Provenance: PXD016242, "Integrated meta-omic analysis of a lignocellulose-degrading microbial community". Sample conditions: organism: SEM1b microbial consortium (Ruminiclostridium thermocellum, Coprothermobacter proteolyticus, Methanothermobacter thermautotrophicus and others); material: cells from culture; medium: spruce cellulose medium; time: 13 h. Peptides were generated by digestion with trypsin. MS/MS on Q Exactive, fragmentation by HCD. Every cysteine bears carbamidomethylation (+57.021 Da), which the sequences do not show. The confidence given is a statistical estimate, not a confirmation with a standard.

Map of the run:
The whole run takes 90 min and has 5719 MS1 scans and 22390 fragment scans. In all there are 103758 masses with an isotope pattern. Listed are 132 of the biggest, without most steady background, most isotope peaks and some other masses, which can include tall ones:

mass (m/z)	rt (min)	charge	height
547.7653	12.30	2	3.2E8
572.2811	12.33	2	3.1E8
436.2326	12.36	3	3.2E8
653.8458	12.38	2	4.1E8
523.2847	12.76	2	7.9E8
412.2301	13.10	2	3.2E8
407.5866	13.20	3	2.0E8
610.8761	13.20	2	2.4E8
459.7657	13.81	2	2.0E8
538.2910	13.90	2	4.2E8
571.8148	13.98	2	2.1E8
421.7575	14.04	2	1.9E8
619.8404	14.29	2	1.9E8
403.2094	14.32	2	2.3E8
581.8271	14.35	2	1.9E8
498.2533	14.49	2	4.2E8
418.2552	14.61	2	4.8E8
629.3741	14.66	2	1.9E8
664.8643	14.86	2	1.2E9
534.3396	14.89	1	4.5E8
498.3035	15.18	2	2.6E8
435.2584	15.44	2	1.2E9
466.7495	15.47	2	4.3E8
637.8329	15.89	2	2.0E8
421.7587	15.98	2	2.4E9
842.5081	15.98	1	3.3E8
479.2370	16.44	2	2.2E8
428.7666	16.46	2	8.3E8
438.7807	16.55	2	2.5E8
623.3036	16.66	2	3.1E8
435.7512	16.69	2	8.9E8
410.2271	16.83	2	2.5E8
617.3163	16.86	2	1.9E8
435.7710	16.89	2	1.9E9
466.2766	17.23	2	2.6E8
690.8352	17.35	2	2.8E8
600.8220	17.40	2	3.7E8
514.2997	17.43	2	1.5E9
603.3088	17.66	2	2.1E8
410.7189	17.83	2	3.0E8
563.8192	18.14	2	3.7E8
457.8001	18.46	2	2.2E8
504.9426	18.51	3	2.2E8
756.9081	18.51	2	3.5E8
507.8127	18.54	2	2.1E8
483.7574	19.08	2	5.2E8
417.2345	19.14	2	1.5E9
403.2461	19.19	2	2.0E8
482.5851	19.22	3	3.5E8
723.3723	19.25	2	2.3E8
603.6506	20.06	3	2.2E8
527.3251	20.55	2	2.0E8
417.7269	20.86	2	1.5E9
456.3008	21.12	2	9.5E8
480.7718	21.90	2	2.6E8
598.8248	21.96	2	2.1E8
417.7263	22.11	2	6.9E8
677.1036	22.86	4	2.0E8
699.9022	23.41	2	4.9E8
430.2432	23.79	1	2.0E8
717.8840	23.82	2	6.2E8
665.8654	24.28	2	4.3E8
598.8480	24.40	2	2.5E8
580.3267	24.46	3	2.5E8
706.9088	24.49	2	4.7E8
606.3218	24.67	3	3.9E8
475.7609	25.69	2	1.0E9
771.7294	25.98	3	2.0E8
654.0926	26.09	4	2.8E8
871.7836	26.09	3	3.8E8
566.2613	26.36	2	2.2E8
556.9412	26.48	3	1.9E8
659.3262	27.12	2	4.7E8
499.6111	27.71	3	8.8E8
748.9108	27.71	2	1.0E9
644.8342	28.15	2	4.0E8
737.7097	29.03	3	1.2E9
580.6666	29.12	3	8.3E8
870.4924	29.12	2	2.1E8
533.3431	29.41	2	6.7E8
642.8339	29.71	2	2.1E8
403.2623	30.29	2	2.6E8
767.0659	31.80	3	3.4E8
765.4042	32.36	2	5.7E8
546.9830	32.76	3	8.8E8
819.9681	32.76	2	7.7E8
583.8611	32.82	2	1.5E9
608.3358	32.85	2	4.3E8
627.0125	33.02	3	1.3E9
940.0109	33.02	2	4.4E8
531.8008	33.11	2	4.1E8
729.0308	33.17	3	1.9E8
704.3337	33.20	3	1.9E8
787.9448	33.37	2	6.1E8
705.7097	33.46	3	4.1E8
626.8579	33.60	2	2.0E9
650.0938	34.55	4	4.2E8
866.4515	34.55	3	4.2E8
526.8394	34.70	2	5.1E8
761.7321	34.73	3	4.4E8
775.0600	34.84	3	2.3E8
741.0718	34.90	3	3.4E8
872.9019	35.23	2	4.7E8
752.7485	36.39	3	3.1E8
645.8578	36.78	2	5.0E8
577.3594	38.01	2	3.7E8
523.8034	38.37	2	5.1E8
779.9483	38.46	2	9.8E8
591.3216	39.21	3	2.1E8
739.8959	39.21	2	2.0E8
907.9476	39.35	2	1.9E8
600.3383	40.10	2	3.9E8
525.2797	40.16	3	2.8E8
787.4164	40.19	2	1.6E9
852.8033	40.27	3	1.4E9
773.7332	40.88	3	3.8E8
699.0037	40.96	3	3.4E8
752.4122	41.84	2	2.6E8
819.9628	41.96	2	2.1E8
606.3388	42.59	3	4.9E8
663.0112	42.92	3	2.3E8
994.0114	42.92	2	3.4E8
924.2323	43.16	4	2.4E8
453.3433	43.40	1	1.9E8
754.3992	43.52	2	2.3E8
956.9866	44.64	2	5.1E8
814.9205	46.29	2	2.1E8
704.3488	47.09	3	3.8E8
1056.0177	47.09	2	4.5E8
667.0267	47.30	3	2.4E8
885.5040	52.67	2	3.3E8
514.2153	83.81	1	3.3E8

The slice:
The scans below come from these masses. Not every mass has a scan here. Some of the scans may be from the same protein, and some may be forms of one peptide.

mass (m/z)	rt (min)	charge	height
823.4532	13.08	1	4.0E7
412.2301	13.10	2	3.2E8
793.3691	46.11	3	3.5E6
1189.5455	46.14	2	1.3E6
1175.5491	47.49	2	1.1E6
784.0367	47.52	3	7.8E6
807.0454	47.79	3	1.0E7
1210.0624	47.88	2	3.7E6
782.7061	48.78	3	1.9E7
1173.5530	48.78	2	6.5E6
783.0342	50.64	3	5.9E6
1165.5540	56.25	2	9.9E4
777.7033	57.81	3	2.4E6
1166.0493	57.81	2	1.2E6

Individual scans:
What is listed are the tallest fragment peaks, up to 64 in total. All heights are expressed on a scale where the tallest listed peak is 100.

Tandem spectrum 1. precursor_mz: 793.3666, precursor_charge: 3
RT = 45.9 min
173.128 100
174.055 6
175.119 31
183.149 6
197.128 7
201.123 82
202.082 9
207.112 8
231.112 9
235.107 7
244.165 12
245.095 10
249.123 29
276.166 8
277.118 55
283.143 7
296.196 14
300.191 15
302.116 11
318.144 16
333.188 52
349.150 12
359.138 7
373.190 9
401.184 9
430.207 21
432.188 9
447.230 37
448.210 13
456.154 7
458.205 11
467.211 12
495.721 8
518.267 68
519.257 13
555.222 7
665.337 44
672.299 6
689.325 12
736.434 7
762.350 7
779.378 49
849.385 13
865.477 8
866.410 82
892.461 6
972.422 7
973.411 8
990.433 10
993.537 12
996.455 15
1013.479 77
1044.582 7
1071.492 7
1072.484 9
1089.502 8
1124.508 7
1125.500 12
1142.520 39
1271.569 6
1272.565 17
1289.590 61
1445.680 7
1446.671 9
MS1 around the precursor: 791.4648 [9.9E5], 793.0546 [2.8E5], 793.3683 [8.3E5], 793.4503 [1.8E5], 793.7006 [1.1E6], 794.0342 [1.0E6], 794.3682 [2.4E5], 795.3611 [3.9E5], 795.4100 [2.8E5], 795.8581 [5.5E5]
Possible identities:
1) TVVW[Dioxidation]NGPM[Oxidation]GVFEFSNFANGTR (good, 85%)
From: Phosphoglycerate kinase (pgk, A3DBQ0, Acetivibrio thermocellus)
Matched peaks: [(173.128, "a2"), (175.119, "y1"), (201.123, "b2"), (202.082, "internal SN"), (207.112, "internal FS-28"), (235.107, "internal FS"), (245.095, "internal PM[Oxidation]"), (249.123, "internal FE-28"), (276.166, "y2"), (277.118, "internal FE"), (300.191, "b3"), (302.116, "internal GPM[Oxidation]"), (318.144, "internal VW[Dioxidation]"), (333.188, "y3"), (349.150, "internal FSN"), (359.138, "internal GPM[Oxidation]G"), (401.184, "internal PM[Oxidation]GV"), (430.207, "y4-17"), (432.188, "internal VW[Dioxidation]N"), (447.230, "y4"), (665.337, "y6"), (672.299, "b6-17"), (689.325, "b6"), (762.350, "y7-17"), (779.378, "y7"), (849.385, "y8-17"), (866.410, "y8"), (972.422, "b9-18"), (973.411, "b9-17"), (990.433, "b9"), (996.455, "y9-17"), (1013.479, "y9"), (1071.492, "b10-18"), (1072.484, "b10-17"), (1089.502, "b10"), (1124.508, "y10-18"), (1125.500, "y10-17"), (1142.520, "y10"), (1271.569, "y11-18"), (1272.565, "y11-17"), (1289.590, "y11"), (1445.680, "y13"), (1446.671, "y13+i")]

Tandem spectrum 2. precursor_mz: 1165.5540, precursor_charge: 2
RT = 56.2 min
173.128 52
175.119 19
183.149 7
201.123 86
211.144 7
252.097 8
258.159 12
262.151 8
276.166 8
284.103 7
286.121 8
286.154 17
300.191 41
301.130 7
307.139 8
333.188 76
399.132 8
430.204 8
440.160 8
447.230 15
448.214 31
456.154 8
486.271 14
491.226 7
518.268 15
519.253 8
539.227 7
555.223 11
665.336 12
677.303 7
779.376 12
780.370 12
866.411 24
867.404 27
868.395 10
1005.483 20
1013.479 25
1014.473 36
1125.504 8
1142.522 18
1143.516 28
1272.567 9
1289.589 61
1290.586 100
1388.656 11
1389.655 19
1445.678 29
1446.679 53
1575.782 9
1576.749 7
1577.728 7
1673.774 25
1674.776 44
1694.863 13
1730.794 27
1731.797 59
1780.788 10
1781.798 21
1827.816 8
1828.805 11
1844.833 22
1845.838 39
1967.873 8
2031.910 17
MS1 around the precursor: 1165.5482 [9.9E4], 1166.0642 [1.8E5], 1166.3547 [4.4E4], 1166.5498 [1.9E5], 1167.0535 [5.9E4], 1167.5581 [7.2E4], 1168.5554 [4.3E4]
Relative to scan 1, the neutral mass is about 47.98 Da lighter. Recurring here: scan 1's y4, y6, y7, y8, y9, y10, y11 and y13.
Possible identities:
1) TVVWNGPMGVFEFSNFANGTR (firm, 99%)
From: Phosphoglycerate kinase (pgk, A3DBQ0, Acetivibrio thermocellus)
Matched peaks: [(173.128, "a2"), (175.119, "y1"), (201.123, "b2"), (258.159, "y2-18"), (276.166, "y2"), (286.121, "internal GPM"), (286.154, "internal VW"), (300.191, "b3"), (301.130, "internal WN"), (333.188, "y3"), (430.204, "y4-17"), (447.230, "y4"), (486.271, "b4"), (518.268, "y5"), (665.336, "y6"), (779.376, "y7"), (866.411, "y8"), (868.395, "b8-17"), (1013.479, "y9"), (1125.504, "y10-17"), (1142.522, "y10"), (1272.567, "y11-17"), (1289.589, "y11"), (1388.656, "y12"), (1445.678, "y13"), (1446.679, "b13-18"), (1673.774, "y15"), (1674.776, "y15+i"), (1730.794, "y16"), (1827.816, "y17-17"), (1828.805, "y17-17+i"), (1844.833, "y17"), (1845.838, "y17+i")]

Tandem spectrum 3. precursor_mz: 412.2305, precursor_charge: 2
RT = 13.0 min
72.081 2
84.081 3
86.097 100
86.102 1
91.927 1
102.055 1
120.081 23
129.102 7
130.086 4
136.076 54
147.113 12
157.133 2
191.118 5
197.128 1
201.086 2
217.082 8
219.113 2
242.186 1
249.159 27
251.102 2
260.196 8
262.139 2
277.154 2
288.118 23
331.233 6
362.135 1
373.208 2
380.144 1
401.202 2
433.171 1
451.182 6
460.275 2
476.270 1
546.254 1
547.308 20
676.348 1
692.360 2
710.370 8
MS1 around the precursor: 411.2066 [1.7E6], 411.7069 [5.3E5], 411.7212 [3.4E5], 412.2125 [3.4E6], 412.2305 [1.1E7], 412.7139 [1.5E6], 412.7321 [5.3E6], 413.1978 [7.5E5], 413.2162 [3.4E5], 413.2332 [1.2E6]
Possible identities:
1) LYSEAIK (firm, 99%)
From: Phosphoglycerate kinase (pgk, A3DBQ0, Acetivibrio thermocellus)
Matched peaks: [(84.081, "imm(K-17)"), (86.097, "imm(L/I)"), (102.055, "imm(E)"), (129.102, "y1-18"), (130.086, "y1-17"), (136.076, "imm(Y)"), (147.113, "y1"), (201.086, "internal EA"), (217.082, "internal SE"), (242.186, "y2-18"), (249.159, "a2"), (251.102, "internal YS"), (260.196, "y2"), (277.154, "b2"), (288.118, "internal SEA"), (331.233, "y3"), (362.135, "internal YSE-18"), (380.144, "internal YSE"), (401.202, "internal SEAI"), (451.182, "internal YSEA"), (460.275, "y4"), (546.254, "b5-18"), (547.308, "y5"), (692.360, "y6-18"), (710.370, "y6")]

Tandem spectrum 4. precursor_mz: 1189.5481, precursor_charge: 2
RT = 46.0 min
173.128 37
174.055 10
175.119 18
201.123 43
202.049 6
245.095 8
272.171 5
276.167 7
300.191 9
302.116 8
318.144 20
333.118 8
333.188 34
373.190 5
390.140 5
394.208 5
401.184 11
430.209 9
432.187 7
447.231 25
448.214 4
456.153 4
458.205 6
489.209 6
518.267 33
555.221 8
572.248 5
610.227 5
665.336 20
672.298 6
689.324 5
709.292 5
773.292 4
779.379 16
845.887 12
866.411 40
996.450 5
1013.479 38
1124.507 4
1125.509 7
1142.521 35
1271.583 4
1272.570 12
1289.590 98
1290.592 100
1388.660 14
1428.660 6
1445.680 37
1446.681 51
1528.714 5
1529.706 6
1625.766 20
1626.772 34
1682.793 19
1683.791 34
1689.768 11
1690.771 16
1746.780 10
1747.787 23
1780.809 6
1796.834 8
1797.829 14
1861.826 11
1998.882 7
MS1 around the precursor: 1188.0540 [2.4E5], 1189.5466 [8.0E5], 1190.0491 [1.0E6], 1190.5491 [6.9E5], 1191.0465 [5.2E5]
Same neutral mass as scan 1, at another charge and at about the same time. The peaks in common include scan 1's y4, y6, y7, y8, y9, y10, y11 and y13.
Possible identities:
1) TVVW[Dioxidation]NGPM[Oxidation]GVFEFSNFANGTR (good, 85%)
From: Phosphoglycerate kinase (pgk, A3DBQ0, Acetivibrio thermocellus)
Matched peaks: [(173.128, "a2"), (175.119, "y1"), (201.123, "b2"), (245.095, "internal PM[Oxidation]"), (276.167, "y2"), (300.191, "b3"), (302.116, "internal GPM[Oxidation]"), (318.144, "internal VW[Dioxidation]"), (333.118, "internal W[Dioxidation]N"), (333.188, "y3"), (390.140, "internal W[Dioxidation]NG"), (401.184, "internal PM[Oxidation]GV"), (430.209, "y4-17"), (432.187, "internal VW[Dioxidation]N"), (447.231, "y4"), (489.209, "internal VW[Dioxidation]NG"), (665.336, "y6"), (672.298, "b6-17"), (689.324, "b6"), (779.379, "y7"), (866.411, "y8"), (996.450, "y9-17"), (1013.479, "y9"), (1124.507, "y10-18"), (1142.521, "y10"), (1271.583, "y11-18"), (1272.570, "y11-17"), (1289.590, "y11"), (1290.592, "y11+i"), (1388.660, "y12"), (1428.660, "y13-17"), (1445.680, "y13"), (1446.681, "y13+i"), (1528.714, "y14-64"), (1529.706, "y14-64+i"), (1625.766, "y15-64"), (1626.772, "y15-64+i"), (1682.793, "y16-64"), (1683.791, "y16-64+i"), (1689.768, "y15"), (1690.771, "y15+i"), (1746.780, "y16"), (1796.834, "y17-64"), (1797.829, "y17-64+i")]

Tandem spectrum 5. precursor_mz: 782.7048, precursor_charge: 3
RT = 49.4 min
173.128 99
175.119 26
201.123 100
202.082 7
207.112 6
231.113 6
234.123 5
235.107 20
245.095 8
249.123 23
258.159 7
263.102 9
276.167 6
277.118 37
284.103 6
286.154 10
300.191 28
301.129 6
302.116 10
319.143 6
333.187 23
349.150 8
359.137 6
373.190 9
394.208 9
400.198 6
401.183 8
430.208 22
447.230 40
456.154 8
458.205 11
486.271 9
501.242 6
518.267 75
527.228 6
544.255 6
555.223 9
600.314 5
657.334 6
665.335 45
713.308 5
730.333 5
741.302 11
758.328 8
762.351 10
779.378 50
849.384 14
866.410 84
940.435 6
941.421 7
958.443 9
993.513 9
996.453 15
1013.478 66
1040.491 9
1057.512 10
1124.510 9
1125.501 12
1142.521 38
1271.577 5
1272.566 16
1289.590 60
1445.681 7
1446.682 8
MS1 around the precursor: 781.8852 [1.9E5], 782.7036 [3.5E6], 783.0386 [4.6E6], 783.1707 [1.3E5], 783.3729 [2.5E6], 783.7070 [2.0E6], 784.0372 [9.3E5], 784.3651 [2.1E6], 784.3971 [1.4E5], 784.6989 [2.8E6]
Relative to scan 2, the neutral mass is about 16.00 Da heavier. Recurring here: scan 2's y5, y6, y7, y8, y9, y10, y11 and y13.
Possible identities:
1) TVVWNGPM[Oxidation]GVFEFSNFANGTR (firm, 99%)
From: Phosphoglycerate kinase (pgk, A3DBQ0, Acetivibrio thermocellus)
Matched peaks: [(173.128, "a2"), (175.119, "y1"), (201.123, "b2"), (202.082, "internal SN"), (207.112, "internal FS-28"), (235.107, "internal FS"), (245.095, "internal PM[Oxidation]"), (249.123, "internal FE-28"), (258.159, "internal VW-28"), (276.167, "y2"), (277.118, "internal FE"), (286.154, "internal VW"), (300.191, "b3"), (301.129, "internal WN"), (302.116, "internal GPM[Oxidation]"), (333.187, "y3"), (349.150, "internal FSN"), (359.137, "internal GPM[Oxidation]G"), (400.198, "internal VWN"), (401.183, "internal PM[Oxidation]GV"), (430.208, "y4-17"), (447.230, "y4"), (486.271, "b4"), (501.242, "y5-17"), (518.267, "y5"), (600.314, "b5"), (657.334, "b6"), (665.335, "y6"), (762.351, "y7-17"), (779.378, "y7"), (849.384, "y8-17"), (866.410, "y8"), (940.435, "b9-18"), (941.421, "b9-17"), (958.443, "b9"), (993.513, "b10-64"), (996.453, "y9-17"), (1013.478, "y9"), (1040.491, "b10-17"), (1057.512, "b10"), (1124.510, "y10-18"), (1125.501, "y10-17"), (1142.521, "y10"), (1271.577, "y11-18"), (1272.566, "y11-17"), (1289.590, "y11"), (1445.681, "y13"), (1446.682, "y13+i")]

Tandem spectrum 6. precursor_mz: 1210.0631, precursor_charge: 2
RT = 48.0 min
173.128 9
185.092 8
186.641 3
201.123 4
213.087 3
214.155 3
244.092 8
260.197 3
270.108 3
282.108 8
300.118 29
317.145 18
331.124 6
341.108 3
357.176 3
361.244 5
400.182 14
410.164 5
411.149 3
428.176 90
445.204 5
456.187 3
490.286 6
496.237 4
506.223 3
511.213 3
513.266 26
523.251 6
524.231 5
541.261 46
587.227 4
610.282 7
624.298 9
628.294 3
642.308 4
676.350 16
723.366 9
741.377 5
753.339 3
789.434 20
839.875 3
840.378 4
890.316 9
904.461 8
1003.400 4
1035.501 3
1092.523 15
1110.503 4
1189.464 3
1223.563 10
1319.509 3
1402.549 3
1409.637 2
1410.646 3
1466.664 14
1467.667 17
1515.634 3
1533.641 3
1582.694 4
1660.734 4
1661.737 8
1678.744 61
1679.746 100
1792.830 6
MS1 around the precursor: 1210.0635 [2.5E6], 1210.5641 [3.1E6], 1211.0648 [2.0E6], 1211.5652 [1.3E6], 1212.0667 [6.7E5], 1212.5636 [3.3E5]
Possible identities:
1) TVPSDQIPDGWMGMDIGEETIK (firm, 98%)
From: Phosphoglycerate kinase (pgk, A3DBQ0, Acetivibrio thermocellus)
Matched peaks: [(173.128, "a2"), (201.123, "b2"), (260.197, "y2"), (270.108, "internal PDG"), (282.108, "internal PSD-18"), (300.118, "internal PSD"), (331.124, "internal SDQ"), (357.176, "internal DQI"), (361.244, "y3"), (428.176, "internal PSDQ"), (456.187, "internal PDGW"), (490.286, "y4"), (541.261, "internal PSDQI"), (587.227, "internal PDGWM"), (610.282, "b6-18"), (628.294, "b6"), (676.350, "y6"), (723.366, "b7-18"), (741.377, "b7"), (789.434, "y7"), (839.875, "y15^2"), (840.378, "y15^2+i"), (904.461, "y8"), (1035.501, "y9"), (1092.523, "y10"), (1223.563, "y11"), (1409.637, "y12"), (1410.646, "y12+i"), (1466.664, "y13"), (1467.667, "y13+i"), (1660.734, "y15-18"), (1661.737, "y15-18+i"), (1678.744, "y15"), (1679.746, "y15+i")]

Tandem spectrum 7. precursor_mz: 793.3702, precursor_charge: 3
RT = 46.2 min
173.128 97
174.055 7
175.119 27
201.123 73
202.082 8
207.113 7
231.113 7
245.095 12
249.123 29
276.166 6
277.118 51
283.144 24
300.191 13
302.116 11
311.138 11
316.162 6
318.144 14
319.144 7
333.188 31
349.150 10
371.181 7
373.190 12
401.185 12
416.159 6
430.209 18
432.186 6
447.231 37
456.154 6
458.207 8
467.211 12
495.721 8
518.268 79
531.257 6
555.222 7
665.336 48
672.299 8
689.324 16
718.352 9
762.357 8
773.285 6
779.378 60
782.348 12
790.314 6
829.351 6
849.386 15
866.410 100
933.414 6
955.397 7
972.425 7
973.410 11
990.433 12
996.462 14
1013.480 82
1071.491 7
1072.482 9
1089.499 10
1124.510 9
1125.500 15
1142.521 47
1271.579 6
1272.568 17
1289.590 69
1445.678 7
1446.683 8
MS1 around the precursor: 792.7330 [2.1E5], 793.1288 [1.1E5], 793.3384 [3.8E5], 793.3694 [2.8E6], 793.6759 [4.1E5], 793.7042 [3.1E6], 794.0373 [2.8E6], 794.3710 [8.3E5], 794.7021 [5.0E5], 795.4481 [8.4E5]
The same neutral mass as scan 4, at another charge and at about the same time. Shared peaks include that scan's y4, y6, y7, y8, y9, y10, y11 and y13.
Possible identities:
1) TVVW[Dioxidation]NGPM[Oxidation]GVFEFSNFANGTR (good, 85%)
From: Phosphoglycerate kinase (pgk, A3DBQ0, Acetivibrio thermocellus)
Matched peaks: [(173.128, "a2"), (175.119, "y1"), (201.123, "b2"), (202.082, "internal SN"), (245.095, "internal PM[Oxidation]"), (249.123, "internal FE-28"), (276.166, "y2"), (277.118, "internal FE"), (300.191, "b3"), (302.116, "internal GPM[Oxidation]"), (316.162, "y3-17"), (318.144, "internal VW[Dioxidation]"), (333.188, "y3"), (349.150, "internal FSN"), (401.185, "internal PM[Oxidation]GV"), (416.159, "internal NGPM[Oxidation]"), (430.209, "y4-17"), (432.186, "internal VW[Dioxidation]N"), (447.231, "y4"), (531.257, "internal VVW[Dioxidation]N"), (665.336, "y6"), (672.299, "b6-17"), (689.324, "b6"), (762.357, "y7-17"), (779.378, "y7"), (849.386, "y8-17"), (866.410, "y8"), (933.414, "b8"), (972.425, "b9-18"), (973.410, "b9-17"), (990.433, "b9"), (1013.480, "y9"), (1071.491, "b10-18"), (1072.482, "b10-17"), (1089.499, "b10"), (1124.510, "y10-18"), (1125.500, "y10-17"), (1142.521, "y10"), (1271.579, "y11-18"), (1272.568, "y11-17"), (1289.590, "y11"), (1445.678, "y13"), (1446.683, "y13+i")]

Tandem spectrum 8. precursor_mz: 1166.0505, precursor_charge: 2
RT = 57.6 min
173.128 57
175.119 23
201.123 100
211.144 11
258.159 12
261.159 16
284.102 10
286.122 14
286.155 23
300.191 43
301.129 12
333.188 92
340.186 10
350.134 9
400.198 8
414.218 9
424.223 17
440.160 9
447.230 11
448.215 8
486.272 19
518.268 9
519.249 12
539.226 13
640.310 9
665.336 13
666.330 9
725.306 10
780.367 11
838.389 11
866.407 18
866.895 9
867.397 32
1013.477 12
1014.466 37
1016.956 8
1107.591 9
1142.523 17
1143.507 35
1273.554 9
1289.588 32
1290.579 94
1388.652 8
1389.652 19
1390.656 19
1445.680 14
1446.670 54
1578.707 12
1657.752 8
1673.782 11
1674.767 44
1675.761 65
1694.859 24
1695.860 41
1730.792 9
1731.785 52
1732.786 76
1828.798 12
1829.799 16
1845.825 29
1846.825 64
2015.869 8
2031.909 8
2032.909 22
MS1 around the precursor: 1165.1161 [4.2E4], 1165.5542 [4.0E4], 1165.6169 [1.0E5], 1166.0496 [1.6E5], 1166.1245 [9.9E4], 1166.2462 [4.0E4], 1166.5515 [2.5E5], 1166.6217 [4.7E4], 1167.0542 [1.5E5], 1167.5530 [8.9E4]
Compared with scan 2, this peptide measures about 0.99 Da heavier. Shared peaks include scan 2's b2, b3, b4, y1, y3, y4, y5 and y6. Shifted by that mass: scan 2's y7 to 780.367, y8 to 867.397, y9 to 1014.466, y10 to 1143.507, y11 to 1290.579.
Possible identities:
1) TVVWNGPMGVFEFSN[Deamidated]FANGTR (tentative, 60%)
2) TVVWNGPMGVFEFSNFAN[Deamidated]GTR (speculative, 35%)
The doubt is over which residue is modified.
From: Phosphoglycerate kinase (pgk, A3DBQ0, Acetivibrio thermocellus)
Matched peaks under the best match: [(173.128, "a2"), (175.119, "y1"), (201.123, "b2"), (258.159, "y2-18"), (286.122, "internal GPM"), (286.155, "internal VW"), (300.191, "b3"), (301.129, "internal WN"), (333.188, "y3"), (350.134, "internal FSN[Deamidated]"), (400.198, "internal VWN"), (447.230, "y4"), (486.272, "b4"), (518.268, "y5"), (640.310, "b6-17"), (665.336, "y6"), (780.367, "y7"), (866.407, "y16^2"), (867.397, "y8"), (1014.466, "y9"), (1143.507, "y10"), (1273.554, "y11-17"), (1290.579, "y11"), (1389.652, "y12"), (1390.656, "y12+i"), (1446.670, "y13"), (1657.752, "y15-17"), (1674.767, "y15"), (1675.761, "y15+i"), (1731.785, "y16"), (1732.786, "y16+i"), (1828.798, "y17-17"), (1829.799, "y17-17+i"), (1845.825, "y17"), (2031.909, "y18")]

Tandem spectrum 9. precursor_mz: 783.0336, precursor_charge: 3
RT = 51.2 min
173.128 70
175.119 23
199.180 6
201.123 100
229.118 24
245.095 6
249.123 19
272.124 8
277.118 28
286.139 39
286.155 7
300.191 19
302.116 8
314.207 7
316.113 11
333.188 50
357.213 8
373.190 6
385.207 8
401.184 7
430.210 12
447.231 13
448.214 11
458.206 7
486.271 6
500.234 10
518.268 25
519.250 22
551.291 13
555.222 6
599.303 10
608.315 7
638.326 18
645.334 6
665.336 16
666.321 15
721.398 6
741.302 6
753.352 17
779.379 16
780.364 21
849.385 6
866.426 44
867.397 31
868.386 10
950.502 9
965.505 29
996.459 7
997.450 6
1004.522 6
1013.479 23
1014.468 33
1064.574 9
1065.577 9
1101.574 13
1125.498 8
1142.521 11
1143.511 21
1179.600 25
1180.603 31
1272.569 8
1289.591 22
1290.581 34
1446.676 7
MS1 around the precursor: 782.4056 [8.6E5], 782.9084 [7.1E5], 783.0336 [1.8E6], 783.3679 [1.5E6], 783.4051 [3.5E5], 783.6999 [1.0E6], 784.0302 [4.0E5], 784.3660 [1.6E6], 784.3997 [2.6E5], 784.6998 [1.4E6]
Possible identities:
1) TVVWN[Deamidated]GPM[Oxidation]GVFEFSNFANGTR (tentative, 40%)
2) TVVWNGPM[Oxidation]GVFEFSNFAN[Deamidated]GTR (speculative, 30%)
3) TVVWNGPM[Oxidation]GVFEFSN[Deamidated]FANGTR (speculative, 20%)
The doubt is over which residue is modified.
From: Phosphoglycerate kinase (pgk, A3DBQ0, Acetivibrio thermocellus)
Matched peaks under the best match: [(173.128, "a2"), (175.119, "y1"), (201.123, "b2"), (245.095, "internal PM[Oxidation]"), (249.123, "internal FE-28"), (277.118, "internal FE"), (286.155, "internal VW"), (300.191, "b3"), (302.116, "internal GPM[Oxidation]"), (333.188, "y3"), (401.184, "internal VWN[Deamidated]"), (447.231, "y4"), (458.206, "internal VWN[Deamidated]G"), (486.271, "b4"), (518.268, "y5"), (665.336, "y6"), (779.379, "y7"), (849.385, "y8-17"), (996.459, "y9-17"), (1013.479, "y9"), (1125.498, "y10-17"), (1142.521, "y10"), (1272.569, "y11-17"), (1289.591, "y11")]

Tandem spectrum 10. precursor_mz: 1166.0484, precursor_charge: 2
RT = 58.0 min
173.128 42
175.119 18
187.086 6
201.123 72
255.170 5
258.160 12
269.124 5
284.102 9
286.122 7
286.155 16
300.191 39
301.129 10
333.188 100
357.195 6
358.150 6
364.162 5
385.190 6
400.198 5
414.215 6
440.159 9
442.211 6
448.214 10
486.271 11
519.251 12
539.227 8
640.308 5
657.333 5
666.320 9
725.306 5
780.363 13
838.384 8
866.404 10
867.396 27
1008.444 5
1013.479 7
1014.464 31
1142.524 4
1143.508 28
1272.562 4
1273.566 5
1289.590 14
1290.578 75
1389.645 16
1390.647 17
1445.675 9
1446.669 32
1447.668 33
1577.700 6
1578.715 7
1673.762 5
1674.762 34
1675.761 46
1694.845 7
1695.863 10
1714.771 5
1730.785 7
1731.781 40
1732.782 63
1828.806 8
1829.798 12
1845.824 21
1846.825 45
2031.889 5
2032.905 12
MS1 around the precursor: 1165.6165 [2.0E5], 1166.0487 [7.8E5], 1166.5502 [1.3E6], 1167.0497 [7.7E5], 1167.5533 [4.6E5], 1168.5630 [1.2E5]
Compared with scan 2, the neutral mass is about 0.99 Da heavier. The peaks in common include scan 2's b2, b3, b4, y1 and y3. Moved by the same mass: scan 2's y4 to 448.214, y5 to 519.251, y6 to 666.320, y7 to 780.363, y8 to 867.396.
Possible identities:
1) TVVWNGPMGVFEFSNFAN[Deamidated]GTR (firm, 99%)
From: Phosphoglycerate kinase (pgk, A3DBQ0, Acetivibrio thermocellus)
Matched peaks: [(173.128, "a2"), (175.119, "y1"), (201.123, "b2"), (258.160, "y2-18"), (269.124, "internal NGP"), (286.122, "internal GPM"), (286.155, "internal VW"), (300.191, "b3"), (301.129, "internal WN"), (333.188, "y3"), (358.150, "internal WNG"), (385.190, "internal PMGV"), (400.198, "internal VWN"), (448.214, "y4"), (486.271, "b4"), (519.251, "y5"), (640.308, "b6-17"), (657.333, "b6"), (666.320, "y6"), (780.363, "y7"), (867.396, "y8"), (1014.464, "y9"), (1143.508, "y10"), (1272.562, "y11-18"), (1273.566, "y11-18+i"), (1290.578, "y11"), (1389.645, "y12"), (1390.647, "y12+i"), (1446.669, "y13"), (1447.668, "b13-17"), (1577.700, "y14"), (1578.715, "y14+i"), (1674.762, "y15"), (1675.761, "y15+i"), (1731.781, "y16"), (1732.782, "y16+i"), (1828.806, "y17-17"), (1829.798, "y17-17+i"), (1845.824, "y17"), (1846.825, "y17+i"), (2031.889, "y18"), (2032.905, "y18+i")]

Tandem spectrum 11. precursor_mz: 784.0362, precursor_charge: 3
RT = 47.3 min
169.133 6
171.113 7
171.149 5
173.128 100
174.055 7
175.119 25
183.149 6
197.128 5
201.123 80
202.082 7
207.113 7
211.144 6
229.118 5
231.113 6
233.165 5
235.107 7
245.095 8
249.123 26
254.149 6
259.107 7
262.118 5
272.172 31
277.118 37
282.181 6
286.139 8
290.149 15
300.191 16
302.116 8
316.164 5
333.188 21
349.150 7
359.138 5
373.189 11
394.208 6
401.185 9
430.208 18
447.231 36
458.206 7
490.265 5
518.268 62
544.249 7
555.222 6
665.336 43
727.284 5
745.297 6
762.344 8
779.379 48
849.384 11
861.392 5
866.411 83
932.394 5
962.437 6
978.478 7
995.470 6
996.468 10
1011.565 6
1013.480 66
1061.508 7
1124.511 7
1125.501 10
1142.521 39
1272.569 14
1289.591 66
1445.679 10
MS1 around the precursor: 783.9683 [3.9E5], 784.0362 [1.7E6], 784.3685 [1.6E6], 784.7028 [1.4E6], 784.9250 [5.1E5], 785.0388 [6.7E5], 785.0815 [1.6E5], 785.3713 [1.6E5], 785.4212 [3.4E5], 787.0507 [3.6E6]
Compared with scan 5, this peptide measures about 3.99 Da heavier. The peaks in common include scan 5's y5, y6, y7, y8, y9, y10, y11 and y13. Moved by the same mass: that scan's b4 to 490.265, b9 to 962.437, b10 to 1061.508.
Possible identities:
1) TVVW[Trp->Kynurenin]NGPM[Oxidation]GVFEFSNFANGTR (good, 85%)
From: Phosphoglycerate kinase (pgk, A3DBQ0, Acetivibrio thermocellus)
Matched peaks: [(173.128, "a2"), (175.119, "y1"), (201.123, "b2"), (202.082, "internal SN"), (207.113, "internal FS-28"), (235.107, "internal FS"), (245.095, "internal PM[Oxidation]"), (249.123, "internal FE-28"), (259.107, "internal FE-18"), (262.118, "internal NF"), (277.118, "internal FE"), (282.181, "b3-18"), (290.149, "internal VW[Trp->Kynurenin]"), (300.191, "b3"), (302.116, "internal GPM[Oxidation]"), (316.164, "y3-17"), (333.188, "y3"), (349.150, "internal FSN"), (359.138, "internal GPM[Oxidation]G"), (401.185, "internal PM[Oxidation]GV"), (430.208, "y4-17"), (447.231, "y4"), (490.265, "b4"), (518.268, "y5"), (665.336, "y6"), (779.379, "y7"), (849.384, "y8-17"), (866.411, "y8"), (962.437, "b9"), (995.470, "y9-18"), (1013.480, "y9"), (1061.508, "b10"), (1124.511, "y10-18"), (1125.501, "y10-17"), (1142.521, "y10"), (1272.569, "y11-17"), (1289.591, "y11"), (1445.679, "y13")]

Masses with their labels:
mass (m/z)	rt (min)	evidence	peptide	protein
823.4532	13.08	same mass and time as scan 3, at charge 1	LYSEAIK	pgk
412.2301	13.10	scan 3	LYSEAIK	pgk
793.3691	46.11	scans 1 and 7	TVVW[Dioxidation]NGPM[Oxidation]GVFEFSNFANGTR	pgk
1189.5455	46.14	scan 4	TVVW[Dioxidation]NGPM[Oxidation]GVFEFSNFANGTR	pgk
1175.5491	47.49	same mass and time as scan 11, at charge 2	TVVW[Trp->Kynurenin]NGPM[Oxidation]GVFEFSNFANGTR	pgk
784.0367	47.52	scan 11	TVVW[Trp->Kynurenin]NGPM[Oxidation]GVFEFSNFANGTR	pgk
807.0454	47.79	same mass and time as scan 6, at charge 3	TVPSDQIPDGWMGMDIGEETIK	pgk
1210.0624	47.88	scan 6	TVPSDQIPDGWMGMDIGEETIK	pgk
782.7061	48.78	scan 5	TVVWNGPM[Oxidation]GVFEFSNFANGTR	pgk
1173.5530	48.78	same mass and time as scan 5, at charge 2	TVVWNGPM[Oxidation]GVFEFSNFANGTR	pgk
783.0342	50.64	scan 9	TVVWN[Deamidated]GPM[Oxidation]GVFEFSNFANGTR (site uncertain)	pgk
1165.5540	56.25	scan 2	TVVWNGPMGVFEFSNFANGTR	pgk
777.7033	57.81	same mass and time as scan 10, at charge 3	TVVWNGPMGVFEFSNFAN[Deamidated]GTR	pgk
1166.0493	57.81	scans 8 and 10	TVVWNGPMGVFEFSNFAN[Deamidated]GTR	pgk

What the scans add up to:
- Scans 1, 2, 3, 4, 5, 6, 7, 8, 9, 10 and 11: 3 peptides of Phosphoglycerate kinase (pgk, A3DBQ0, Acetivibrio thermocellus). These scans cover residues 284-312 and 316-336 of its 397 residues.